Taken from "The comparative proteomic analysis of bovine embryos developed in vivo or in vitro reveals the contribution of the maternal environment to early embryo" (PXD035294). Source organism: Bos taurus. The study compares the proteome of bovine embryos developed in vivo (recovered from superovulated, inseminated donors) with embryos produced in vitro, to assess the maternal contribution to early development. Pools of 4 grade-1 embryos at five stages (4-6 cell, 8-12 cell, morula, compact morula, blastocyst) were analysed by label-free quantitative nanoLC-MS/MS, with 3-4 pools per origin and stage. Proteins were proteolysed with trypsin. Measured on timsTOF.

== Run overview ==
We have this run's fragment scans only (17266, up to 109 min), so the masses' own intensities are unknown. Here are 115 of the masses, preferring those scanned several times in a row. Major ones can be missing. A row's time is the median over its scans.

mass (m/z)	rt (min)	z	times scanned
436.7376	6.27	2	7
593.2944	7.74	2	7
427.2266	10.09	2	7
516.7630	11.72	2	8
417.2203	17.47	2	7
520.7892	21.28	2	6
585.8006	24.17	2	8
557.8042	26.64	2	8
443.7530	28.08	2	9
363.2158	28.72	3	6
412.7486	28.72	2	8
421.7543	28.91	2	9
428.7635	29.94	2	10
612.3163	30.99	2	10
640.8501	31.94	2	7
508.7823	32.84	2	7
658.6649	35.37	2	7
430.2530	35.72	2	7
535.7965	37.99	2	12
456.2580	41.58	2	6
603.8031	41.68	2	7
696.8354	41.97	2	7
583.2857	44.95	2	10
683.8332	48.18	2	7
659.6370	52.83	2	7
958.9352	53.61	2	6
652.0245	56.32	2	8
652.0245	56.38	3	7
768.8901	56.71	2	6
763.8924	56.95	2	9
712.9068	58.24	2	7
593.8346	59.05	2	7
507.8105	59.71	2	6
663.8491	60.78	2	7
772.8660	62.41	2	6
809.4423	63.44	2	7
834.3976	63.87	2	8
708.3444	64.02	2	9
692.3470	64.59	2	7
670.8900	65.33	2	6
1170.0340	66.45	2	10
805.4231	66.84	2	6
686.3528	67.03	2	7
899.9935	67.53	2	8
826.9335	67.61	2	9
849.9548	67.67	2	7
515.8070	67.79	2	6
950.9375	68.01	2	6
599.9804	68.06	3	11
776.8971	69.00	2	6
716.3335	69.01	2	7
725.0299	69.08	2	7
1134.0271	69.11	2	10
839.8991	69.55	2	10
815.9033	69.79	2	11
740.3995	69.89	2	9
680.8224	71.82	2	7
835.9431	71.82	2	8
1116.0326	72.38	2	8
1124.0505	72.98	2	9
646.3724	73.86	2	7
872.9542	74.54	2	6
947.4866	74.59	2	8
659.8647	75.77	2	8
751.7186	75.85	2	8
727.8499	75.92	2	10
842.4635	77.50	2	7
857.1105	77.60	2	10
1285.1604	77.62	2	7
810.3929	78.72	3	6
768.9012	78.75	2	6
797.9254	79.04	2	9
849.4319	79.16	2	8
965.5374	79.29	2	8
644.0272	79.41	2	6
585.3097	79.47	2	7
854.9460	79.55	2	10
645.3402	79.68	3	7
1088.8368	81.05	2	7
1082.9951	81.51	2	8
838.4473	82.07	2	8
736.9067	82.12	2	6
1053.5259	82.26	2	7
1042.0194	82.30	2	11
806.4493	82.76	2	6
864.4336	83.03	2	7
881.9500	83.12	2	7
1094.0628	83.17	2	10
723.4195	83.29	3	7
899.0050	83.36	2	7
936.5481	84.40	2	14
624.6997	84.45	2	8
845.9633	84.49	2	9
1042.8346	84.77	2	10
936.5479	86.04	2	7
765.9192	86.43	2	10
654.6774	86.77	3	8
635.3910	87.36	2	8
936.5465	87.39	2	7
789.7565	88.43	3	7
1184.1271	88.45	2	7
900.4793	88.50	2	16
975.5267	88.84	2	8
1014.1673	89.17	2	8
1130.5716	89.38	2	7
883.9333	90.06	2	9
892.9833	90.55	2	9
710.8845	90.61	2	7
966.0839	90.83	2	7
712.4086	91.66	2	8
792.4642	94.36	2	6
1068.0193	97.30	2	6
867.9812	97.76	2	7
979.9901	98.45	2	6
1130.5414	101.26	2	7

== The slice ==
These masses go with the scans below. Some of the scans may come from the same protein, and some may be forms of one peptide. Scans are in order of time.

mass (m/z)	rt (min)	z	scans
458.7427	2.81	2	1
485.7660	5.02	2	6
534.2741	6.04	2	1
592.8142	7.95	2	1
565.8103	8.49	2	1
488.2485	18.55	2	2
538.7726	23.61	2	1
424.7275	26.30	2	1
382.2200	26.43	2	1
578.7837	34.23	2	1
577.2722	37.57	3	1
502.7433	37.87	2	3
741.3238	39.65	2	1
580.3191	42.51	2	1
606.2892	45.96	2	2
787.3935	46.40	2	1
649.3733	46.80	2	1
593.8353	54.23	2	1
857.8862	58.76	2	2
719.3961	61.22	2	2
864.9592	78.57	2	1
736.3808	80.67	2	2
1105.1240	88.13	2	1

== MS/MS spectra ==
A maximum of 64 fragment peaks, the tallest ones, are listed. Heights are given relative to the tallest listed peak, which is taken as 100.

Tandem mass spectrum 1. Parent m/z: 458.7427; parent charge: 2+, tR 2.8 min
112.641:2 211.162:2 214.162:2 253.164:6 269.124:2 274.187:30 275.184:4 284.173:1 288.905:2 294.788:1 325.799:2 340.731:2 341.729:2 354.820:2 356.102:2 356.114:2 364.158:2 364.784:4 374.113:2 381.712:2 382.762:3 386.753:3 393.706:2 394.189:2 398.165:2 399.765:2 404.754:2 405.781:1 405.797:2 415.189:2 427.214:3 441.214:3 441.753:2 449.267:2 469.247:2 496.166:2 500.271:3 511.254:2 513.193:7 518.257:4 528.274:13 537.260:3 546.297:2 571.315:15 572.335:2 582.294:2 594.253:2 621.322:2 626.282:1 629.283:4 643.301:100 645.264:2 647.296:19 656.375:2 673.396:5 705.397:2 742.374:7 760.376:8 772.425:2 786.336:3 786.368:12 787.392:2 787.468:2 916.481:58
Call: LREEDVR - 0.99
Interpreted peaks:
112.641 2 ?
211.162 2 ?
214.162 2 ?
253.164 6 b2-NH3
269.124 2 ?
274.187 30 y2
275.184 4 ?
284.173 1 ?
288.905 2 ?
294.788 1 ?
325.799 2 ?
340.731 2 ?
341.729 2 ?
354.820 2 ?
356.102 2 ?
356.114 2 ?
364.158 2 ?
364.784 4 ?
374.113 2 ?
381.712 2 ?
382.762 3 ?
386.753 3 ?
393.706 2 ?
394.189 2 ?
398.165 2 ?
399.765 2 ?
404.754 2 ?
405.781 1 ?
405.797 2 ?
415.189 2 REE internal
427.214 3 ?
441.214 3 ?
441.753 2 ?
449.267 2 ?
469.247 2 ?
496.166 2 ?
500.271 3 ?
511.254 2 b4-NH3
513.193 7 ?
518.257 4 y4
528.274 13 b4
537.260 3 ?
546.297 2 ?
571.315 15 ?
572.335 2 ?
582.294 2 ?
594.253 2 ?
621.322 2 ?
626.282 1 b5-NH3
629.283 4 y5-H2O
643.301 100 b5
645.264 2 ?
647.296 19 y5
656.375 2 ?
673.396 5 ?
705.397 2 ?
742.374 7 b6
760.376 8 ?
772.425 2 ?
786.336 3 ?
786.368 12 y6-NH3
787.392 2 ?
787.468 2 ?
916.481 58 p

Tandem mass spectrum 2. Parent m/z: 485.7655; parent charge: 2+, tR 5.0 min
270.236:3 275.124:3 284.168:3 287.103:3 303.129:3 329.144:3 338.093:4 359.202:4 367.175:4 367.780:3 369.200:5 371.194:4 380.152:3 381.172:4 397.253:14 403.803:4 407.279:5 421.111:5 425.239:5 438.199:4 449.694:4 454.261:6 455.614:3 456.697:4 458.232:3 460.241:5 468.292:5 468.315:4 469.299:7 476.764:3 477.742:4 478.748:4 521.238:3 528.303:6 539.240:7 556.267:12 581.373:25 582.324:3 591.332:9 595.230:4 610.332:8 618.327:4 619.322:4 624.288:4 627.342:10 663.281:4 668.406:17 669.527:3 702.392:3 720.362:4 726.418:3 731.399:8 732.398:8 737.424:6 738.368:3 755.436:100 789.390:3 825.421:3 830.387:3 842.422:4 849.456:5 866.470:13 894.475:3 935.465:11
Call: SQSSLALHK - 0.99
Interpreted peaks:
270.236 3 ?
275.124 3 ?
284.168 3 y2
287.103 3 ?
303.129 3 b3
329.144 3 ?
338.093 4 ?
359.202 4 ?
367.175 4 ?
367.780 3 ?
369.200 5 ?
371.194 4 ?
380.152 3 ?
381.172 4 ?
397.253 14 y3
403.803 4 ?
407.279 5 ?
421.111 5 ?
425.239 5 ?
438.199 4 ?
449.694 4 ?
454.261 6 ?
455.614 3 ?
456.697 4 ?
458.232 3 ?
460.241 5 ?
468.292 5 y4
468.315 4 ?
469.299 7 ?
476.764 3 p-H2O++
477.742 4 ?
478.748 4 ?
521.238 3 ?
528.303 6 ?
539.240 7 ?
556.267 12 b6-H2O
581.373 25 y5
582.324 3 ?
591.332 9 ?
595.230 4 ?
610.332 8 ?
618.327 4 ?
619.322 4 ?
624.288 4 ?
627.342 10 ?
663.281 4 ?
668.406 17 y6
669.527 3 ?
702.392 3 ?
720.362 4 ?
726.418 3 ?
731.399 8 ?
732.398 8 ?
737.424 6 y7-H2O
738.368 3 ?
755.436 100 y7
789.390 3 ?
825.421 3 ?
830.387 3 ?
842.422 4 ?
849.456 5 ?
866.470 13 y8-NH3
894.475 3 ?
935.465 11 ?

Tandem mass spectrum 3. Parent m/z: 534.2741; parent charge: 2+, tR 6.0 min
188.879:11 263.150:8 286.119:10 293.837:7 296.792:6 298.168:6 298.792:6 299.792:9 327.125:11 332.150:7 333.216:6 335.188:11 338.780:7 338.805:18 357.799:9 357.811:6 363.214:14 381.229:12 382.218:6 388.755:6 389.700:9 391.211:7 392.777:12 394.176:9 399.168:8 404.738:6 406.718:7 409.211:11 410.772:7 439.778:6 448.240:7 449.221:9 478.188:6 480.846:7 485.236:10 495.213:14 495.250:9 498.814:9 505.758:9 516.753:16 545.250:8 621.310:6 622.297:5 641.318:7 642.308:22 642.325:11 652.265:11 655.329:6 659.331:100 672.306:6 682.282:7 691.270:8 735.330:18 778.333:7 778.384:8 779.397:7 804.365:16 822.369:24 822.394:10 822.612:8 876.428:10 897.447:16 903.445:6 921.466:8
Call: GLTHPNDSVK - 0.99
Interpreted peaks:
188.879 11 ?
263.150 8 ?
286.119 10 ?
293.837 7 ?
296.792 6 ?
298.168 6 ?
298.792 6 ?
299.792 9 ?
327.125 11 PND internal
332.150 7 ?
333.216 6 y3
335.188 11 ?
338.780 7 ?
338.805 18 ?
357.799 9 ?
357.811 6 ?
363.214 14 ?
381.229 12 ?
382.218 6 ?
388.755 6 ?
389.700 9 y7-H2O++
391.211 7 b4-H2O
392.777 12 ?
394.176 9 ?
399.168 8 ?
404.738 6 ?
406.718 7 ?
409.211 11 b4
410.772 7 ?
439.778 6 ?
448.240 7 y4
449.221 9 y8++
478.188 6 ?
480.846 7 ?
485.236 10 ?
495.213 14 ?
495.250 9 ?
498.814 9 ?
505.758 9 y9++
516.753 16 ?
545.250 8 y5-NH3
621.310 6 ?
622.297 5 ?
641.318 7 y6-H2O
642.308 22 y6-NH3
642.325 11 ?
652.265 11 ?
655.329 6 ?
659.331 100 y6
672.306 6 ?
682.282 7 ?
691.270 8 ?
735.330 18 b7
778.333 7 ?
778.384 8 y7-H2O
779.397 7 ?
804.365 16 b8-H2O
822.369 24 b8
822.394 10 ?
822.612 8 ?
876.428 10 ?
897.447 16 y8
903.445 6 b9-H2O
921.466 8 ?

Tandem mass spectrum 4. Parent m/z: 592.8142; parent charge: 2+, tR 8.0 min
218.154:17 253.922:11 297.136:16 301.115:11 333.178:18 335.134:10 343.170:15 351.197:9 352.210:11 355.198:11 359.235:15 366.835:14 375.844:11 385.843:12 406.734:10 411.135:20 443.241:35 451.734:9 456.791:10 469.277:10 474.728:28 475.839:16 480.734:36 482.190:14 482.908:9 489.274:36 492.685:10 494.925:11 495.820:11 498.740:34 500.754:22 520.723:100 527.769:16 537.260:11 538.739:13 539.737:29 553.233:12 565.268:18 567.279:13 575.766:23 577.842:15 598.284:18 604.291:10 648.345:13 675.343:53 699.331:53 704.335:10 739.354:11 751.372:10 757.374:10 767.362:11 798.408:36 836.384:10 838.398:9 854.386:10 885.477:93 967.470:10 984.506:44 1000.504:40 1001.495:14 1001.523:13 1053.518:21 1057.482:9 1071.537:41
Call: LSSVVTQHDAK - 0.99
Interpreted peaks:
218.154 17 y2
253.922 11 ?
297.136 16 ?
301.115 11 ?
333.178 18 y3
335.134 10 ?
343.170 15 ?
351.197 9 ?
352.210 11 ?
355.198 11 ?
359.235 15 ?
366.835 14 ?
375.844 11 ?
385.843 12 ?
406.734 10 ?
411.135 20 ?
443.241 35 ?
451.734 9 ?
456.791 10 ?
469.277 10 ?
474.728 28 ?
475.839 16 ?
480.734 36 ?
482.190 14 ?
482.908 9 ?
489.274 36 ?
492.685 10 ?
494.925 11 ?
495.820 11 ?
498.740 34 ?
500.754 22 ?
520.723 100 ?
527.769 16 y10-NH3++
537.260 11 ?
538.739 13 ?
539.737 29 ?
553.233 12 ?
565.268 18 ?
567.279 13 ?
575.766 23 ?
577.842 15 ?
598.284 18 y5
604.291 10 ?
648.345 13 ?
675.343 53 ?
699.331 53 y6
704.335 10 ?
739.354 11 ?
751.372 10 ?
757.374 10 ?
767.362 11 ?
798.408 36 y7
836.384 10 ?
838.398 9 ?
854.386 10 ?
885.477 93 ?
967.470 10 b9
984.506 44 y9
1000.504 40 ?
1001.495 14 ?
1001.523 13 ?
1053.518 21 y10-H2O
1057.482 9 ?
1071.537 41 y10
Likely also present: GQDPLADRGEK, 2+, precursor 593.29. Ions: b3 301.115, y4 489.274, y6 675.343, y8 885.477, y9 1000.504

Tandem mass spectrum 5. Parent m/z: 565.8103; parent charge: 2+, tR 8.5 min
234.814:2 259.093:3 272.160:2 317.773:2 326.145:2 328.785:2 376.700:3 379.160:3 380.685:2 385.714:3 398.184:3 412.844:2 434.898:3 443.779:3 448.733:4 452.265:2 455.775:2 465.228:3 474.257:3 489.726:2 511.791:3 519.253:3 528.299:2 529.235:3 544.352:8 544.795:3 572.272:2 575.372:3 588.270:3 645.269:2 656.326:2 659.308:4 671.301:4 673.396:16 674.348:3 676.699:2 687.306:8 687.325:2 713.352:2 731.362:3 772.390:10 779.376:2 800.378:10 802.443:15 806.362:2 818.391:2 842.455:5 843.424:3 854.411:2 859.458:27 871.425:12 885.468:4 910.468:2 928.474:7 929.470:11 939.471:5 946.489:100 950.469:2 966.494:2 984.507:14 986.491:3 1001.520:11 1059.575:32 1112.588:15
Call: ALSGEERGALK - 0.99
Interpreted peaks:
234.814 2 ?
259.093 3 EE internal
272.160 2 b3
317.773 2 ?
326.145 2 ?
328.785 2 ?
376.700 3 ?
379.160 3 ?
380.685 2 ?
385.714 3 ?
398.184 3 ?
412.844 2 ?
434.898 3 ?
443.779 3 ?
448.733 4 ?
452.265 2 ?
455.775 2 ?
465.228 3 ?
474.257 3 ?
489.726 2 ?
511.791 3 ?
519.253 3 ?
528.299 2 ?
529.235 3 ?
544.352 8 y5
544.795 3 ?
572.272 2 ?
575.372 3 ?
588.270 3 ?
645.269 2 ?
656.326 2 ?
659.308 4 ?
671.301 4 ?
673.396 16 y6
674.348 3 ?
676.699 2 ?
687.306 8 ?
687.325 2 ?
713.352 2 ?
731.362 3 ?
772.390 10 a8
779.376 2 ?
800.378 10 b8
802.443 15 y7
806.362 2 ?
818.391 2 ?
842.455 5 ?
843.424 3 a9
854.411 2 ?
859.458 27 y8
871.425 12 b9
885.468 4 ?
910.468 2 ?
928.474 7 y9-H2O
929.470 11 y9-NH3
939.471 5 ?
946.489 100 y9
950.469 2 ?
966.494 2 b10-H2O
984.507 14 b10
986.491 3 ?
1001.520 11 ?
1059.575 32 y10
1112.588 15 ?

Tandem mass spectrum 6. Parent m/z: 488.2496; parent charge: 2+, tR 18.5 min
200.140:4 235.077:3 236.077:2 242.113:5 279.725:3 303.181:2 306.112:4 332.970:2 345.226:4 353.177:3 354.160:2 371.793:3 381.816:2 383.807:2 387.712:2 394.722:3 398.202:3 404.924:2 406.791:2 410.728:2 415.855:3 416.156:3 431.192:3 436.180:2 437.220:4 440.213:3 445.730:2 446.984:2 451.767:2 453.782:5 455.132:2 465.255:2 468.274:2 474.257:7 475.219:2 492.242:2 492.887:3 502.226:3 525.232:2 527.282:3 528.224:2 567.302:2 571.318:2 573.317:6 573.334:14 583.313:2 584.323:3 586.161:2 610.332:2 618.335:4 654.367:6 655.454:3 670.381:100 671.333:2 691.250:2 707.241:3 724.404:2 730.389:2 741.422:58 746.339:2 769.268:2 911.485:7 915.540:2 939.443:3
Call: SM(+15.99)APVEGLR - 0.99
Interpreted peaks:
200.140 4 ?
235.077 3 b2
236.077 2 ?
242.113 5 b3-CH4SO
279.725 3 ?
303.181 2 ?
306.112 4 b3
332.970 2 ?
345.226 4 y3
353.177 3 ?
354.160 2 ?
371.793 3 ?
381.816 2 ?
383.807 2 ?
387.712 2 ?
394.722 3 ?
398.202 3 ?
404.924 2 ?
406.791 2 ?
410.728 2 ?
415.855 3 ?
416.156 3 ?
431.192 3 ?
436.180 2 ?
437.220 4 ?
440.213 3 ?
445.730 2 ?
446.984 2 ?
451.767 2 ?
453.782 5 ?
455.132 2 ?
465.255 2 ?
468.274 2 ?
474.257 7 ?
475.219 2 ?
492.242 2 ?
492.887 3 ?
502.226 3 b5
525.232 2 ?
527.282 3 ?
528.224 2 ?
567.302 2 ?
571.318 2 ?
573.317 6 ?
573.334 14 y5
583.313 2 ?
584.323 3 ?
586.161 2 ?
610.332 2 ?
618.335 4 ?
654.367 6 ?
655.454 3 ?
670.381 100 y6
671.333 2 ?
691.250 2 ?
707.241 3 ?
724.404 2 y7-NH3
730.389 2 ?
741.422 58 y7
746.339 2 ?
769.268 2 ?
911.485 7 ?
915.540 2 ?
939.443 3 ?

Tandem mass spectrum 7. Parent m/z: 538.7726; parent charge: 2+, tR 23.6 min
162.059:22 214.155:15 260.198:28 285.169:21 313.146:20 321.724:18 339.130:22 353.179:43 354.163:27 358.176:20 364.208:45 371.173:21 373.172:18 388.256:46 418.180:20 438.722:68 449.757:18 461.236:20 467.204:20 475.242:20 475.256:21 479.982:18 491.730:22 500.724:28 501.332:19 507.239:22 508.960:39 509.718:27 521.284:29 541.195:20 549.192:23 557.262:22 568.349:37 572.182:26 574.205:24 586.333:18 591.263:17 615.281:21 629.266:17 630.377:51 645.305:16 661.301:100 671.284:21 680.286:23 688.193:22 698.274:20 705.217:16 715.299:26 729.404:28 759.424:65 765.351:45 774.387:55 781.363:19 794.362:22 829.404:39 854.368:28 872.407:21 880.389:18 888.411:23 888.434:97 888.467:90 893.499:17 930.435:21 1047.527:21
Call: TSEEELQLK - 0.99
Interpreted peaks:
162.059 22 ?
214.155 15 ?
260.198 28 y2
285.169 21 ?
313.146 20 ?
321.724 18 ?
339.130 22 ?
353.179 43 ?
354.163 27 ?
358.176 20 ?
364.208 45 ?
371.173 21 ?
373.172 18 ?
388.256 46 y3
418.180 20 ?
438.722 68 ?
449.757 18 ?
461.236 20 ?
467.204 20 ?
475.242 20 ?
475.256 21 ?
479.982 18 ?
491.730 22 ?
500.724 28 ?
501.332 19 y4
507.239 22 ?
508.960 39 ?
509.718 27 ?
521.284 29 ?
541.195 20 ?
549.192 23 ?
557.262 22 ?
568.349 37 ?
572.182 26 ?
574.205 24 ?
586.333 18 ?
591.263 17 ?
615.281 21 ?
629.266 17 ?
630.377 51 y5
645.305 16 ?
661.301 100 ?
671.284 21 b6-H2O
680.286 23 ?
688.193 22 ?
698.274 20 ?
705.217 16 ?
715.299 26 ?
729.404 28 ?
759.424 65 y6
765.351 45 ?
774.387 55 ?
781.363 19 ?
794.362 22 ?
829.404 39 ?
854.368 28 ?
872.407 21 ?
880.389 18 ?
888.411 23 ?
888.434 97 ?
888.467 90 y7
893.499 17 ?
930.435 21 b8
1047.527 21 ?

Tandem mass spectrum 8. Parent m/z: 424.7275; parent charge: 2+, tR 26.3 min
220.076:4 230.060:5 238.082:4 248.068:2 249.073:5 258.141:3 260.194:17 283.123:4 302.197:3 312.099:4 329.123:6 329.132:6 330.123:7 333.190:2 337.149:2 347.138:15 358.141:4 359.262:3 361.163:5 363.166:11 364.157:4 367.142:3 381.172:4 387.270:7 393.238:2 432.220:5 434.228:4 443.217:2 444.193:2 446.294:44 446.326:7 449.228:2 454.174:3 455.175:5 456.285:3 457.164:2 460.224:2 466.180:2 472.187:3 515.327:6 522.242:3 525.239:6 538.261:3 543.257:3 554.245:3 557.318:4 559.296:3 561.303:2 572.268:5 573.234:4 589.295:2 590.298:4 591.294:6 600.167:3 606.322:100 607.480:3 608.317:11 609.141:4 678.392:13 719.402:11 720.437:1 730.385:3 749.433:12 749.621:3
Call: ELC(+57.02)SVLK - 0.99
Interpreted peaks:
220.076 4 ?
230.060 5 ?
238.082 4 ?
248.068 2 C(+57.02)S internal
249.073 5 ?
258.141 3 ?
260.194 17 y2
283.123 4 ?
302.197 3 ?
312.099 4 ?
329.123 6 C(+57.02)SV-H2O internal
329.132 6 ?
330.123 7 ?
333.190 2 ?
337.149 2 ?
347.138 15 C(+57.02)SV internal
358.141 4 ?
359.262 3 y3
361.163 5 ?
363.166 11 ?
364.157 4 ?
367.142 3 ?
381.172 4 ?
387.270 7 ?
393.238 2 ?
432.220 5 ?
434.228 4 ?
443.217 2 ?
444.193 2 ?
446.294 44 y4
446.326 7 ?
449.228 2 ?
454.174 3 ?
455.175 5 ?
456.285 3 ?
457.164 2 ?
460.224 2 ?
466.180 2 ?
472.187 3 ?
515.327 6 ?
522.242 3 ?
525.239 6 ?
538.261 3 ?
543.257 3 ?
554.245 3 ?
557.318 4 ?
559.296 3 ?
561.303 2 ?
572.268 5 ?
573.234 4 ?
589.295 2 y5-NH3
590.298 4 ?
591.294 6 ?
600.167 3 ?
606.322 100 y5
607.480 3 ?
608.317 11 ?
609.141 4 ?
678.392 13 ?
719.402 11 y6
720.437 1 ?
730.385 3 ?
749.433 12 ?
749.621 3 ?

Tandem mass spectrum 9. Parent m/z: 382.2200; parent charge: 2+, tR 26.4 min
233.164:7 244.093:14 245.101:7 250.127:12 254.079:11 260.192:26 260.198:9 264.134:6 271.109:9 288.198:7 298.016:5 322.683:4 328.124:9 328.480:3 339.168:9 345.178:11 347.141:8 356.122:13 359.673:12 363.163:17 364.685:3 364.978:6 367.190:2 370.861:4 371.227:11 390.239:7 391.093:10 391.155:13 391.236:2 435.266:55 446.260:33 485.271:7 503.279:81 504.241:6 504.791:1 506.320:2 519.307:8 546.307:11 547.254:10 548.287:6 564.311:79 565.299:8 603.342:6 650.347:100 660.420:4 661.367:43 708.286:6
Call: IFGGEIK - 0.95
Interpreted peaks:
233.164 7 a2
244.093 14 GGE internal
245.101 7 ?
250.127 12 ?
254.079 11 ?
260.192 26 ?
260.198 9 y2
264.134 6 ?
271.109 9 ?
288.198 7 ?
298.016 5 ?
322.683 4 ?
328.124 9 ?
328.480 3 ?
339.168 9 ?
345.178 11 ?
347.141 8 ?
356.122 13 ?
359.673 12 ?
363.163 17 ?
364.685 3 ?
364.978 6 ?
367.190 2 ?
370.861 4 ?
371.227 11 y3-H2O
390.239 7 ?
391.093 10 ?
391.155 13 ?
391.236 2 ?
435.266 55 ?
446.260 33 y4
485.271 7 y5-H2O
503.279 81 y5
504.241 6 b5
504.791 1 ?
506.320 2 ?
519.307 8 ?
546.307 11 ?
547.254 10 ?
548.287 6 ?
564.311 79 ?
565.299 8 ?
603.342 6 ?
650.347 100 y6
660.420 4 ?
661.367 43 ?
708.286 6 ?

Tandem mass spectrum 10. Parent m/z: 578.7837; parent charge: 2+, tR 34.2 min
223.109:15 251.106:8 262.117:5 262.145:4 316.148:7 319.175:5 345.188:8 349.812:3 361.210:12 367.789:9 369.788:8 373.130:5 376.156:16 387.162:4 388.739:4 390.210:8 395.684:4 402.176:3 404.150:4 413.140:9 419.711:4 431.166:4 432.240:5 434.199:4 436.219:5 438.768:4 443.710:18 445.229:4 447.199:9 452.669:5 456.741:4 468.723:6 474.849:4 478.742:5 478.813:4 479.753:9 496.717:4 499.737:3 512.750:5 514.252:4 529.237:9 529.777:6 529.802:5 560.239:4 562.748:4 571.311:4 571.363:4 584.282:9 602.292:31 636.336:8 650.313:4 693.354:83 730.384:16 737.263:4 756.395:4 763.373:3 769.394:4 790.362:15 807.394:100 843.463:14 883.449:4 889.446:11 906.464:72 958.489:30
Call: SYVNGGFAVDK - 0.99
Interpreted peaks:
223.109 15 a2
251.106 8 b2
262.117 5 GGF internal
262.145 4 y2
316.148 7 ?
319.175 5 ?
345.188 8 ?
349.812 3 ?
361.210 12 y3
367.789 9 ?
369.788 8 ?
373.130 5 ?
376.156 16 ?
387.162 4 ?
388.739 4 ?
390.210 8 ?
395.684 4 y8-NH3++
402.176 3 ?
404.150 4 ?
413.140 9 ?
419.711 4 ?
431.166 4 ?
432.240 5 y4
434.199 4 ?
436.219 5 ?
438.768 4 ?
443.710 18 ?
445.229 4 y9-NH3++
447.199 9 ?
452.669 5 ?
456.741 4 ?
468.723 6 ?
474.849 4 ?
478.742 5 ?
478.813 4 ?
479.753 9 ?
496.717 4 ?
499.737 3 ?
512.750 5 ?
514.252 4 ?
529.237 9 ?
529.777 6 ?
529.802 5 ?
560.239 4 b6-H2O
562.748 4 ?
571.311 4 ?
571.363 4 ?
584.282 9 ?
602.292 31 ?
636.336 8 y6
650.313 4 ?
693.354 83 y7
730.384 16 ?
737.263 4 ?
756.395 4 ?
763.373 3 ?
769.394 4 ?
790.362 15 y8-NH3
807.394 100 y8
843.463 14 ?
883.449 4 ?
889.446 11 y9-NH3
906.464 72 y9
958.489 30 ?

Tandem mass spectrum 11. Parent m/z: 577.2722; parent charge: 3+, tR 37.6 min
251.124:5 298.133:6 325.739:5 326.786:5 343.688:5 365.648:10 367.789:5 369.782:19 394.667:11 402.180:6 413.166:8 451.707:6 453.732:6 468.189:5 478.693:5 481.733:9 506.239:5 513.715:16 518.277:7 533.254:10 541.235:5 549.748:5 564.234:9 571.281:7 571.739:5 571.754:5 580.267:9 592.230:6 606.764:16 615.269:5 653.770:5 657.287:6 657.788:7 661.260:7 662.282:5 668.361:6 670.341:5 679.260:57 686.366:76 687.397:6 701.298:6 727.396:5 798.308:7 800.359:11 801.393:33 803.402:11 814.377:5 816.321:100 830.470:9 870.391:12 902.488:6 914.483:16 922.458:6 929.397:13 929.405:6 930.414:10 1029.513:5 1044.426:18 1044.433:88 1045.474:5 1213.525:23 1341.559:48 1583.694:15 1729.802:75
Call: DERYDHLDPAEIEK - 0.99
Interpreted peaks:
251.124 5 ?
298.133 6 ?
325.739 5 ?
326.786 5 ?
343.688 5 y6++
365.648 10 ?
367.789 5 ?
369.782 19 ?
394.667 11 ?
402.180 6 ?
413.166 8 DPAE internal
451.707 6 ?
453.732 6 ?
468.189 5 ?
478.693 5 ?
481.733 9 ?
506.239 5 ?
513.715 16 b8-H2O++
518.277 7 y4
533.254 10 ?
541.235 5 ?
549.748 5 ?
564.234 9 b4
571.281 7 ?
571.739 5 ?
571.754 5 ?
580.267 9 ?
592.230 6 ?
606.764 16 b10++
615.269 5 ?
653.770 5 ?
657.287 6 ?
657.788 7 ?
661.260 7 b5-H2O
662.282 5 b11-H2O++
668.361 6 y6-H2O
670.341 5 ?
679.260 57 b5
686.366 76 y6
687.397 6 ?
701.298 6 ?
727.396 5 ?
798.308 7 b6-H2O
800.359 11 ?
801.393 33 y7
803.402 11 ?
814.377 5 ?
816.321 100 b6
830.470 9 ?
870.391 12 ?
902.488 6 ?
914.483 16 y8
922.458 6 ?
929.397 13 ?
929.405 6 b7
930.414 10 ?
1029.513 5 ?
1044.426 18 ?
1044.433 88 b8
1045.474 5 ?
1213.525 23 ?
1341.559 48 b11
1583.694 15 b13
1729.802 75 ?

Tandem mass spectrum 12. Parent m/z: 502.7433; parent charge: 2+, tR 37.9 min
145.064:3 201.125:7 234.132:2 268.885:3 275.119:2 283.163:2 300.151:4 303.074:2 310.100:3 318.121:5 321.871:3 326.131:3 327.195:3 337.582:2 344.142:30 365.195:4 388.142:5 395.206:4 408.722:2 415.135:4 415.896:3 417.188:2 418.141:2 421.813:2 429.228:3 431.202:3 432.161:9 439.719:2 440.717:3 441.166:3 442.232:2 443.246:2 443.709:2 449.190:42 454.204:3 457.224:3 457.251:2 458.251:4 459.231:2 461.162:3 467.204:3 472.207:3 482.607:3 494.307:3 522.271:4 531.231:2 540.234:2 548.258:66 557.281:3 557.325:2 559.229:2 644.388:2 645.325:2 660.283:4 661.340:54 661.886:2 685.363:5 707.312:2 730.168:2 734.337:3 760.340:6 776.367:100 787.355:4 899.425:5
Call: DLDLVNC(+57.02)R - 0.99
Interpreted peaks:
145.064 3 ?
201.125 7 a2
234.132 2 ?
268.885 3 ?
275.119 2 ?
283.163 2 ?
300.151 4 ?
303.074 2 ?
310.100 3 ?
318.121 5 y2-NH3
321.871 3 ?
326.131 3 b3-H2O
327.195 3 ?
337.582 2 ?
344.142 30 b3
365.195 4 ?
388.142 5 ?
395.206 4 ?
408.722 2 ?
415.135 4 ?
415.896 3 ?
417.188 2 ?
418.141 2 ?
421.813 2 ?
429.228 3 a4
431.202 3 ?
432.161 9 y3-NH3
439.719 2 ?
440.717 3 ?
441.166 3 ?
442.232 2 ?
443.246 2 ?
443.709 2 ?
449.190 42 y3
454.204 3 ?
457.224 3 b4
457.251 2 ?
458.251 4 ?
459.231 2 ?
461.162 3 ?
467.204 3 ?
472.207 3 ?
482.607 3 ?
494.307 3 ?
522.271 4 ?
531.231 2 y4-NH3
540.234 2 ?
548.258 66 y4
557.281 3 ?
557.325 2 ?
559.229 2 ?
644.388 2 ?
645.325 2 ?
660.283 4 ?
661.340 54 y5
661.886 2 ?
685.363 5 ?
707.312 2 ?
730.168 2 ?
734.337 3 ?
760.340 6 ?
776.367 100 y6
787.355 4 ?
899.425 5 ?

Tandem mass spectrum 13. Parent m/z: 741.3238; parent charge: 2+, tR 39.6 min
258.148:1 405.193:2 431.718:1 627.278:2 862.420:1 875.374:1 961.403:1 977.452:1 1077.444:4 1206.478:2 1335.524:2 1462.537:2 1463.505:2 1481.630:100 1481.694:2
Call: (+42.01)-ADFEDRVSDEEK - 0.90
Interpreted peaks:
258.148 1 y2-H2O
405.193 2 y3
431.718 1 y7++
627.278 2 y10++
862.420 1 y7
875.374 1 b7
961.403 1 ?
977.452 1 y8
1077.444 4 b9
1206.478 2 b10
1335.524 2 b11
1462.537 2 ?
1463.505 2 ?
1481.630 100 p
1481.694 2 ?

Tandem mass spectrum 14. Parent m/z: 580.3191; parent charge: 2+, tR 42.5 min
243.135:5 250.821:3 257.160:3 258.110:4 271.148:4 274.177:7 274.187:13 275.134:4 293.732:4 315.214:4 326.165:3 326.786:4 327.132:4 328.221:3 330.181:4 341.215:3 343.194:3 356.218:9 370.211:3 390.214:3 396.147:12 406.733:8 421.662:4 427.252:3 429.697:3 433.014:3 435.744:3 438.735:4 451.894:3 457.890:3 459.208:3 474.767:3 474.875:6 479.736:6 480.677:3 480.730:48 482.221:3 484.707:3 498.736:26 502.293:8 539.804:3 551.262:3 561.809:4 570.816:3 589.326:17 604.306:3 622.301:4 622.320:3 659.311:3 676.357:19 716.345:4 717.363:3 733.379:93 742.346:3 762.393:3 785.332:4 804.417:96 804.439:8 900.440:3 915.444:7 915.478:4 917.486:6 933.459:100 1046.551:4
Call: LLEAGSSLDVR - 0.99
Interpreted peaks:
243.135 5 LE internal
250.821 3 ?
257.160 3 y2-NH3
258.110 4 ?
271.148 4 ?
274.177 7 ?
274.187 13 y2
275.134 4 ?
293.732 4 ?
315.214 4 ?
326.165 3 ?
326.786 4 ?
327.132 4 ?
328.221 3 a3
330.181 4 ?
341.215 3 ?
343.194 3 ?
356.218 9 b3
370.211 3 ?
390.214 3 ?
396.147 12 ?
406.733 8 ?
421.662 4 ?
427.252 3 b4
429.697 3 ?
433.014 3 ?
435.744 3 ?
438.735 4 ?
451.894 3 ?
457.890 3 ?
459.208 3 ?
474.767 3 ?
474.875 6 ?
479.736 6 ?
480.677 3 ?
480.730 48 ?
482.221 3 ?
484.707 3 ?
498.736 26 ?
502.293 8 y4
539.804 3 ?
551.262 3 ?
561.809 4 ?
570.816 3 ?
589.326 17 y5
604.306 3 ?
622.301 4 ?
622.320 3 ?
659.311 3 ?
676.357 19 y6
716.345 4 y7-NH3
717.363 3 ?
733.379 93 y7
742.346 3 ?
762.393 3 ?
785.332 4 ?
804.417 96 y8
804.439 8 ?
900.440 3 ?
915.444 7 y9-H2O
915.478 4 ?
917.486 6 ?
933.459 100 y9
1046.551 4 y10

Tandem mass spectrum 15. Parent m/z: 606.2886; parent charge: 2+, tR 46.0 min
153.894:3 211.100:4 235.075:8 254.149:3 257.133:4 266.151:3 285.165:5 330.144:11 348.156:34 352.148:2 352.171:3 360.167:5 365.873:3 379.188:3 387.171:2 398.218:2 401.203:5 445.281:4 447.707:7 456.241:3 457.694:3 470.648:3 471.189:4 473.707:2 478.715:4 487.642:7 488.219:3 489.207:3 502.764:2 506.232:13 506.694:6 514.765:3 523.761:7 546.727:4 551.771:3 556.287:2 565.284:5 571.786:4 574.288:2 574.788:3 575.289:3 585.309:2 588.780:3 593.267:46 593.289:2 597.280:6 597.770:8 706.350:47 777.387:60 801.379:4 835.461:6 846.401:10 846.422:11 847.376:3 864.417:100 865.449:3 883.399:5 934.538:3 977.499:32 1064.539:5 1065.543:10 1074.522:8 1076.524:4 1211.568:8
Call: M(+15.99)SLSALSEMAR - 0.99
Interpreted peaks:
153.894 3 ?
211.100 4 ?
235.075 8 b2
254.149 3 ?
257.133 4 ?
266.151 3 ?
285.165 5 ?
330.144 11 b3-H2O
348.156 34 b3
352.148 2 ?
352.171 3 ?
360.167 5 y3-NH3
365.873 3 ?
379.188 3 ?
387.171 2 ?
398.218 2 ?
401.203 5 ALSE internal
445.281 4 ?
447.707 7 ?
456.241 3 ?
457.694 3 ?
470.648 3 ?
471.189 4 ?
473.707 2 ?
478.715 4 ?
487.642 7 ?
488.219 3 b5-H2O
489.207 3 y4-NH3
502.764 2 ?
506.232 13 b5
506.694 6 ?
514.765 3 ?
523.761 7 y10-H2O++
546.727 4 ?
551.771 3 ?
556.287 2 ?
565.284 5 ?
571.786 4 ?
574.288 2 p-CH4SO++
574.788 3 p-CH4SO++ isotope
575.289 3 p-CH4SO++ 2nd isotope
585.309 2 ?
588.780 3 ?
593.267 46 y5
593.289 2 ?
597.280 6 p-H2O++
597.770 8 p-NH3++
706.350 47 b7
777.387 60 y7
801.379 4 ?
835.461 6 ?
846.401 10 ?
846.422 11 y8-H2O
847.376 3 y8-NH3
864.417 100 y8
865.449 3 ?
883.399 5 ?
934.538 3 ?
977.499 32 y9
1064.539 5 y10
1065.543 10 ?
1074.522 8 ?
1076.524 4 ?
1211.568 8 p

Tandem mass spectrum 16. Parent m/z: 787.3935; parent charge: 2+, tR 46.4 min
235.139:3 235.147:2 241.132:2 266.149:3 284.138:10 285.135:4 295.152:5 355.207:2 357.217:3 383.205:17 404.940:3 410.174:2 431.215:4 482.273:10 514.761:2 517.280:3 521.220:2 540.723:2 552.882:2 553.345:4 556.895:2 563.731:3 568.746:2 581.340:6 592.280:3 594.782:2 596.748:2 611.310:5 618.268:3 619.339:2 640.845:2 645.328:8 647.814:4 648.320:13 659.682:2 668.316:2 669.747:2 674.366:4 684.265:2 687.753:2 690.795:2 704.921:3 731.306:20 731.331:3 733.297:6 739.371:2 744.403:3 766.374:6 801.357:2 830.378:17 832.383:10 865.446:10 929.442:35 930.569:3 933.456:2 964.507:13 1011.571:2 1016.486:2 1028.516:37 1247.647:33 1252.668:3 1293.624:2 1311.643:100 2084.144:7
Call: YVPWVVVNGEHM(+15.99)K - 0.99
Interpreted peaks:
235.139 3 ?
235.147 2 a2
241.132 2 ?
266.149 3 ?
284.138 10 PW internal
285.135 4 ?
295.152 5 ?
355.207 2 ?
357.217 3 ?
383.205 17 VPW internal
404.940 3 ?
410.174 2 ?
431.215 4 ?
482.273 10 VPWV internal
514.761 2 y9++
517.280 3 ?
521.220 2 ?
540.723 2 ?
552.882 2 ?
553.345 4 ?
556.895 2 ?
563.731 3 ?
568.746 2 ?
581.340 6 PWVVV internal
592.280 3 ?
594.782 2 ?
596.748 2 ?
611.310 5 ?
618.268 3 ?
619.339 2 ?
640.845 2 ?
645.328 8 b5
647.814 4 y11-NH3++
648.320 13 ?
659.682 2 ?
668.316 2 ?
669.747 2 ?
674.366 4 ?
684.265 2 ?
687.753 2 ?
690.795 2 ?
704.921 3 ?
731.306 20 y6
731.331 3 ?
733.297 6 ?
739.371 2 ?
744.403 3 b6
766.374 6 ?
801.357 2 ?
830.378 17 y7
832.383 10 ?
865.446 10 y8-CH4SO
929.442 35 y8
930.569 3 ?
933.456 2 ?
964.507 13 ?
1011.571 2 ?
1016.486 2 ?
1028.516 37 y9
1247.647 33 y11-CH4SO
1252.668 3 ?
1293.624 2 y11-H2O
1311.643 100 y11
2084.144 7 ?

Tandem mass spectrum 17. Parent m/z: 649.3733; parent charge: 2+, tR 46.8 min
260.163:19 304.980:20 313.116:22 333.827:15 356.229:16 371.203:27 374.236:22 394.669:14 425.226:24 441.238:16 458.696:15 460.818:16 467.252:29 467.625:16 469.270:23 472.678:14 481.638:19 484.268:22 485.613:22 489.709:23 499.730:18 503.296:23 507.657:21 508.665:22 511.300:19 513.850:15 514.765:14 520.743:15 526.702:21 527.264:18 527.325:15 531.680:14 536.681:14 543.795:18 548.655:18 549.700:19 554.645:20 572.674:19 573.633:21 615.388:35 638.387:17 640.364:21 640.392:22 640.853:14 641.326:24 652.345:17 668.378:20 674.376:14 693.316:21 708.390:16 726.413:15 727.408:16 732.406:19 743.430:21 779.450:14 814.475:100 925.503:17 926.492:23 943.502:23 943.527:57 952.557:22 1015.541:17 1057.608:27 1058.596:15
Call: QLLEAQLQQVK - 0.99
Interpreted peaks:
260.163 19 ?
304.980 20 ?
313.116 22 ?
333.827 15 ?
356.229 16 y3-H2O
371.203 27 ?
374.236 22 y3
394.669 14 ?
425.226 24 ?
441.238 16 ?
458.696 15 ?
460.818 16 ?
467.252 29 b4-NH3
467.625 16 ?
469.270 23 LQQV internal
472.678 14 ?
481.638 19 ?
484.268 22 b4
485.613 22 ?
489.709 23 ?
499.730 18 ?
503.296 23 ?
507.657 21 ?
508.665 22 ?
511.300 19 ?
513.850 15 ?
514.765 14 ?
520.743 15 ?
526.702 21 ?
527.264 18 ?
527.325 15 ?
531.680 14 ?
536.681 14 ?
543.795 18 ?
548.655 18 ?
549.700 19 ?
554.645 20 ?
572.674 19 ?
573.633 21 ?
615.388 35 y5
638.387 17 ?
640.364 21 p-H2O++
640.392 22 ?
640.853 14 p-NH3++
641.326 24 ?
652.345 17 ?
668.378 20 ?
674.376 14 ?
693.316 21 ?
708.390 16 ?
726.413 15 y6-NH3
727.408 16 ?
732.406 19 ?
743.430 21 y6
779.450 14 ?
814.475 100 y7
925.503 17 y8-H2O
926.492 23 y8-NH3
943.502 23 ?
943.527 57 y8
952.557 22 ?
1015.541 17 ?
1057.608 27 ?
1058.596 15 ?

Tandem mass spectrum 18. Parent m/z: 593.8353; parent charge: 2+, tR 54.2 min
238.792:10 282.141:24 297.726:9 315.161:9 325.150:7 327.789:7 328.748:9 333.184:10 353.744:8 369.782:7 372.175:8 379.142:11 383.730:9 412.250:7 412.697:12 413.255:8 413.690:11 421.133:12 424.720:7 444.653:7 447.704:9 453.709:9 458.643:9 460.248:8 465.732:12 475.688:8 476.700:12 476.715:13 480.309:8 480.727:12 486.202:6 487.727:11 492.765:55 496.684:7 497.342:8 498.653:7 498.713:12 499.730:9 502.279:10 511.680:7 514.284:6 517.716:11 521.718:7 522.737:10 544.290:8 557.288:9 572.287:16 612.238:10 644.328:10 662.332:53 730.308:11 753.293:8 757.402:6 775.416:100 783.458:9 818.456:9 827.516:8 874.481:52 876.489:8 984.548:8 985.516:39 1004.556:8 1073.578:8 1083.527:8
Call: LAQVISELEGK - 0.90
Interpreted peaks:
238.792 10 ?
282.141 24 ?
297.726 9 ?
315.161 9 y3-H2O
325.150 7 ?
327.789 7 ?
328.748 9 ?
333.184 10 ?
353.744 8 ?
369.782 7 ?
372.175 8 ELE internal
379.142 11 ?
383.730 9 ?
412.250 7 b4
412.697 12 ?
413.255 8 ?
413.690 11 ?
421.133 12 ?
424.720 7 ?
444.653 7 ?
447.704 9 ?
453.709 9 ?
458.643 9 ?
460.248 8 ?
465.732 12 ?
475.688 8 ?
476.700 12 ?
476.715 13 ?
480.309 8 ?
480.727 12 ?
486.202 6 ?
487.727 11 ?
492.765 55 y9-H2O++
496.684 7 ?
497.342 8 ?
498.653 7 ?
498.713 12 ?
499.730 9 ?
502.279 10 ?
511.680 7 ?
514.284 6 ?
517.716 11 ?
521.718 7 ?
522.737 10 ?
544.290 8 ?
557.288 9 y5-H2O
572.287 16 ?
612.238 10 ?
644.328 10 y6-H2O
662.332 53 y6
730.308 11 ?
753.293 8 ?
757.402 6 y7-H2O
775.416 100 y7
783.458 9 ?
818.456 9 ?
827.516 8 ?
874.481 52 y8
876.489 8 ?
984.548 8 ?
985.516 39 y9-NH3
1004.556 8 ?
1073.578 8 y10
1083.527 8 ?

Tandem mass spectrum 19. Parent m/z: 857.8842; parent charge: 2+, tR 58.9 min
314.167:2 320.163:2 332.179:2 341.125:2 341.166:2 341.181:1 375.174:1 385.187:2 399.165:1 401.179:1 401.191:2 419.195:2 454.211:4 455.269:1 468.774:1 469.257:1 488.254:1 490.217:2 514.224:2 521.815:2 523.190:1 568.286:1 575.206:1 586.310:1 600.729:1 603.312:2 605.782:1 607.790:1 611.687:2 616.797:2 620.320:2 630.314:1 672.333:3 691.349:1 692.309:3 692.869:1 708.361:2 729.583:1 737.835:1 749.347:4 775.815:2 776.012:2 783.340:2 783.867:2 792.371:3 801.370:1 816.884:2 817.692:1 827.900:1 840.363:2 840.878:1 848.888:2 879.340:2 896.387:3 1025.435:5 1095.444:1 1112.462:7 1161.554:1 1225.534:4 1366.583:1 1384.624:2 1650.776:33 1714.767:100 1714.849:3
Call: MSLSALSEM(+15.99)ARDEMK - 0.85; or MSLSALSEMARDEM(+15.99)K - 0.15
Interpreted peaks, taking the likeliest candidate:
314.167 2 ?
320.163 2 ?
332.179 2 ?
341.125 2 ?
341.166 2 ?
341.181 1 ?
375.174 1 ?
385.187 2 ?
399.165 1 ?
401.179 1 ?
401.191 2 b4-H2O
419.195 2 b4
454.211 4 ?
455.269 1 ?
468.774 1 ?
469.257 1 ?
488.254 1 ?
490.217 2 ?
514.224 2 ?
521.815 2 ?
523.190 1 ?
568.286 1 ?
575.206 1 ?
586.310 1 ?
600.729 1 ?
603.312 2 b6
605.782 1 ?
607.790 1 ?
611.687 2 ?
616.797 2 ?
620.320 2 ?
630.314 1 ?
672.333 3 b7-H2O
691.349 1 ?
692.309 3 y12++
692.869 1 ?
708.361 2 ?
729.583 1 ?
737.835 1 ?
749.347 4 y6
775.815 2 b14-H2O++
776.012 2 ?
783.340 2 ?
783.867 2 y14-NH3++
792.371 3 y14++
801.370 1 b8-H2O
816.884 2 ?
817.692 1 ?
827.900 1 ?
840.363 2 ?
840.878 1 ?
848.888 2 p-H2O++
879.340 2 ?
896.387 3 y7
1025.435 5 y8
1095.444 1 y9-NH3
1112.462 7 y9
1161.554 1 y10-CH4SO
1225.534 4 y10
1366.583 1 y12-NH3
1384.624 2 ?
1650.776 33 ?
1714.767 100 p
1714.849 3 ?

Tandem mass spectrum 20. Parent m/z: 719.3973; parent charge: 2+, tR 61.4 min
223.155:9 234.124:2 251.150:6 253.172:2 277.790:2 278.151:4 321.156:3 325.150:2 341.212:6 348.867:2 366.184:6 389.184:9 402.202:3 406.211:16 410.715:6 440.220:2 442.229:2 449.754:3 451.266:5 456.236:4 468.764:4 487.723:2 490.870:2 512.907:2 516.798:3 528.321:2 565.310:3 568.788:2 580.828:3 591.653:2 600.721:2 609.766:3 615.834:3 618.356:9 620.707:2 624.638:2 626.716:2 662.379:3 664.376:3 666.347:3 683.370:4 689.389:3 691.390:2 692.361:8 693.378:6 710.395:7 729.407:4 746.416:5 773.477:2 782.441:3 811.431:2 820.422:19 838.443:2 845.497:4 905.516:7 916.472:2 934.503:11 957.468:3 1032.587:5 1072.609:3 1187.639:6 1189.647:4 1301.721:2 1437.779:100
Call: HIDLNVQLVQMK - 0.99
Interpreted peaks:
223.155 9 a2
234.124 2 ?
251.150 6 b2
253.172 2 ?
277.790 2 ?
278.151 4 y2
321.156 3 ?
325.150 2 ?
341.212 6 ?
348.867 2 ?
366.184 6 b3
389.184 9 y3-NH3
402.202 3 b7-NH3++
406.211 16 y3
410.715 6 b7++
440.220 2 ?
442.229 2 DLNV internal
449.754 3 ?
451.266 5 ?
456.236 4 ?
468.764 4 ?
487.723 2 ?
490.870 2 ?
512.907 2 ?
516.798 3 b9++
528.321 2 ?
565.310 3 ?
568.788 2 ?
580.828 3 b10++
591.653 2 ?
600.721 2 ?
609.766 3 ?
615.834 3 ?
618.356 9 y5
620.707 2 ?
624.638 2 ?
626.716 2 ?
662.379 3 ?
664.376 3 a6
666.347 3 ?
683.370 4 ?
689.389 3 ?
691.390 2 ?
692.361 8 b6
693.378 6 ?
710.395 7 p-H2O++
729.407 4 y6-NH3
746.416 5 y6
773.477 2 ?
782.441 3 ?
811.431 2 ?
820.422 19 b7
838.443 2 ?
845.497 4 y7
905.516 7 ?
916.472 2 b8-NH3
934.503 11 ?
957.468 3 ?
1032.587 5 b9
1072.609 3 y9
1187.639 6 y10
1189.647 4 ?
1301.721 2 ?
1437.779 100 p

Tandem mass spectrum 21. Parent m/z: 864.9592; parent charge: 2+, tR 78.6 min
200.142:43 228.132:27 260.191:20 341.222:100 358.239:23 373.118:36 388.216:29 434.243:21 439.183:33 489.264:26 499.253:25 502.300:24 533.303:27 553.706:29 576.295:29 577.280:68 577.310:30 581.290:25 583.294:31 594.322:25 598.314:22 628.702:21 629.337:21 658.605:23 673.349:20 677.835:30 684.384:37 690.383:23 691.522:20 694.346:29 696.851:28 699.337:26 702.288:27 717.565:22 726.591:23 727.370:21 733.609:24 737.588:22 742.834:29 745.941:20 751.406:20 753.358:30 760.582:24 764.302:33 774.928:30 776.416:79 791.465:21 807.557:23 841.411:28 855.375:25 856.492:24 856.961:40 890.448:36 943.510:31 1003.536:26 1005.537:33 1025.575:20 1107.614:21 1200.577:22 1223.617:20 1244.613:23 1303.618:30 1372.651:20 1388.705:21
Call: NLLQEQLNSLSNDIK - 0.99
Interpreted peaks:
200.142 43 a2
228.132 27 b2
260.191 20 y2
341.222 100 b3
358.239 23 ?
373.118 36 ?
388.216 29 ?
434.243 21 ?
439.183 33 ?
489.264 26 y4
499.253 25 ?
502.300 24 ?
533.303 27 ?
553.706 29 ?
576.295 29 y5
577.280 68 ?
577.310 30 ?
581.290 25 b5-NH3
583.294 31 ?
594.322 25 ?
598.314 22 b5
628.702 21 ?
629.337 21 ?
658.605 23 ?
673.349 20 ?
677.835 30 ?
684.384 37 ?
690.383 23 ?
691.522 20 ?
694.346 29 ?
696.851 28 ?
699.337 26 ?
702.288 27 ?
717.565 22 ?
726.591 23 ?
727.370 21 ?
733.609 24 ?
737.588 22 ?
742.834 29 ?
745.941 20 ?
751.406 20 y13++
753.358 30 ?
760.582 24 ?
764.302 33 ?
774.928 30 ?
776.416 79 y7
791.465 21 ?
807.557 23 ?
841.411 28 ?
855.375 25 ?
856.492 24 ?
856.961 40 ?
890.448 36 y8
943.510 31 ?
1003.536 26 y9
1005.537 33 ?
1025.575 20 ?
1107.614 21 ?
1200.577 22 ?
1223.617 20 b11-NH3
1244.613 23 ?
1303.618 30 ?
1372.651 20 ?
1388.705 21 y12

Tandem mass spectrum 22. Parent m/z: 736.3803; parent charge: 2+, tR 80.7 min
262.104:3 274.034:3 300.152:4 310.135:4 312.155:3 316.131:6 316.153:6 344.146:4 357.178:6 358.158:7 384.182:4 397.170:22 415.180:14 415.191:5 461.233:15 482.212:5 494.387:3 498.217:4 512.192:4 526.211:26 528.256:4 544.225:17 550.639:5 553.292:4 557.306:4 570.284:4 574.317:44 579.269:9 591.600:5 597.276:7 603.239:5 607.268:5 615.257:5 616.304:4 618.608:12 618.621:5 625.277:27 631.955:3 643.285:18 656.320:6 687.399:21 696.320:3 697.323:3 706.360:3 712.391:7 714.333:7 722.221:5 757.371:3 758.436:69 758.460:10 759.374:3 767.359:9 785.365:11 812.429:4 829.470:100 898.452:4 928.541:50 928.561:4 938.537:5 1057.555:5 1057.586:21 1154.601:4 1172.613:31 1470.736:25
Call: EGLDEVAAIINEAK - 0.99
Interpreted peaks:
262.104 3 ?
274.034 3 ?
300.152 4 b3
310.135 4 ?
312.155 3 ?
316.131 6 ?
316.153 6 ?
344.146 4 DEV internal
357.178 6 INE internal
358.158 7 LDE internal
384.182 4 ?
397.170 22 b4-H2O
415.180 14 b4
415.191 5 ?
461.233 15 y4
482.212 5 ?
494.387 3 ?
498.217 4 ?
512.192 4 ?
526.211 26 b5-H2O
528.256 4 ?
544.225 17 b5
550.639 5 ?
553.292 4 ?
557.306 4 ?
570.284 4 ?
574.317 44 y5
579.269 9 ?
591.600 5 ?
597.276 7 ?
603.239 5 ?
607.268 5 ?
615.257 5 ?
616.304 4 ?
618.608 12 ?
618.621 5 ?
625.277 27 b6-H2O
631.955 3 ?
643.285 18 b6
656.320 6 ?
687.399 21 y6
696.320 3 b7-H2O
697.323 3 ?
706.360 3 ?
712.391 7 ?
714.333 7 b7
722.221 5 ?
757.371 3 a8
758.436 69 y7
758.460 10 ?
759.374 3 ?
767.359 9 b8-H2O
785.365 11 b8
812.429 4 ?
829.470 100 y8
898.452 4 b9
928.541 50 y9
928.561 4 ?
938.537 5 ?
1057.555 5 ?
1057.586 21 y10
1154.601 4 y11-H2O
1172.613 31 y11
1470.736 25 ?

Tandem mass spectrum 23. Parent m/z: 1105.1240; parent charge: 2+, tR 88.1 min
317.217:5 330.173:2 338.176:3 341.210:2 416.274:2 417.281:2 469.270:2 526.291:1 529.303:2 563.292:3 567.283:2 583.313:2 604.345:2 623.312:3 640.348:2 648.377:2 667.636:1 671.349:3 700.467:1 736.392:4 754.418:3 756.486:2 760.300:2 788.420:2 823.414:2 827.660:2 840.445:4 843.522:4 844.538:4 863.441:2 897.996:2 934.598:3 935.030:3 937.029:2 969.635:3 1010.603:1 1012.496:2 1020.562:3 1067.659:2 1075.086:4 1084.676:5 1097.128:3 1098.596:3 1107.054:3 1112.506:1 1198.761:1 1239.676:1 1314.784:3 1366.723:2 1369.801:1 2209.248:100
Call: AVGIQGNLSGDLLQSGGLLVVAK - 0.90
Interpreted peaks:
317.217 5 y3
330.173 2 ?
338.176 3 ?
341.210 2 b4
416.274 2 ?
417.281 2 ?
469.270 2 b5
526.291 1 b6
529.303 2 ?
563.292 3 ?
567.283 2 ?
583.313 2 ?
604.345 2 ?
623.312 3 b7-NH3
640.348 2 b7
648.377 2 y13-NH3++
667.636 1 ?
671.349 3 ?
700.467 1 ?
736.392 4 b8-NH3
754.418 3 ?
756.486 2 y8
760.300 2 ?
788.420 2 ?
823.414 2 b9-NH3
827.660 2 ?
840.445 4 b9
843.522 4 y9
844.538 4 ?
863.441 2 ?
897.996 2 ?
934.598 3 ?
935.030 3 y19++
937.029 2 ?
969.635 3 ?
1010.603 1 ?
1012.496 2 b11
1020.562 3 ?
1067.659 2 y11-NH3
1075.086 4 ?
1084.676 5 y11
1097.128 3 ?
1098.596 3 ?
1107.054 3 ?
1112.506 1 ?
1198.761 1 ?
1239.676 1 ?
1314.784 3 ?
1366.723 2 b14
1369.801 1 y14
2209.248 100 p

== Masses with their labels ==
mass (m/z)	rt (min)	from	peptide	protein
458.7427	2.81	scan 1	LREEDVR	a variant or close relative of NLRP5
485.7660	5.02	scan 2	SQSSLALHK	RALB
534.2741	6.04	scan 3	GLTHPNDSVK	PSMD5
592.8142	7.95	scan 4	LSSVVTQHDAK	YARS1
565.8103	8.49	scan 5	ALSGEERGALK	NLRP5
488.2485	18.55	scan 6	SM(+15.99)APVEGLR	NLRP13
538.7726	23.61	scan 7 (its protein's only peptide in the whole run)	TSEEELQLK	ALG6 (rests on one peptide)
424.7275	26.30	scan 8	ELC(+57.02)SVLK	NLRP13
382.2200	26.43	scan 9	IFGGEIK	P4HB
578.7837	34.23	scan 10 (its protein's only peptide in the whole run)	SYVNGGFAVDK	SLC1A1 (rests on one peptide)
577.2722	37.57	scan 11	DERYDHLDPAEIEK	HSPA4L
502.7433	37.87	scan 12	DLDLVNC(+57.02)R	NLRP5
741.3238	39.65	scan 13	(+42.01)-ADFEDRVSDEEK	CAPZA1
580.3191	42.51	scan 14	LLEAGSSLDVR	ZDHHC13
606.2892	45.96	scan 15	M(+15.99)SLSALSEMAR	NLRP5
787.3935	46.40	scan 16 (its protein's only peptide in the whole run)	YVPWVVVNGEHM(+15.99)K	IFI30 (rests on one peptide)
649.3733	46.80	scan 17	QLLEAQLQQVK	GOLGB1
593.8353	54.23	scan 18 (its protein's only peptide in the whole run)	LAQVISELEGK	TRIM26 (rests on one peptide)
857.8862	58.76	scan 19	MSLSALSEM(+15.99)ARDEMK (site uncertain)	NLRP5
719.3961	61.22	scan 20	HIDLNVQLVQMK	NLRP5
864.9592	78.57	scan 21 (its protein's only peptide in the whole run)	NLLQEQLNSLSNDIK	WDR11 (rests on one peptide)
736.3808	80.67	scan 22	EGLDEVAAIINEAK	CKAP5
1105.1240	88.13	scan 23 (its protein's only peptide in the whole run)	AVGIQGNLSGDLLQSGGLLVVAK	PRXL2B (rests on one peptide)

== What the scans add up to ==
- Scans 1, 5, 12, 15, 19 and 20: 6 peptides of NACHT, LRR and PYD domains-containing protein 5 (NLRP5, Q647I9) or of its close relatives.
- Scans 6 and 8: 2 peptides of NLR family pyrin domain containing 13 (NLRP13, G3MYV6). These scans cover residues 711-719 and 976-982 of its 1089 residues.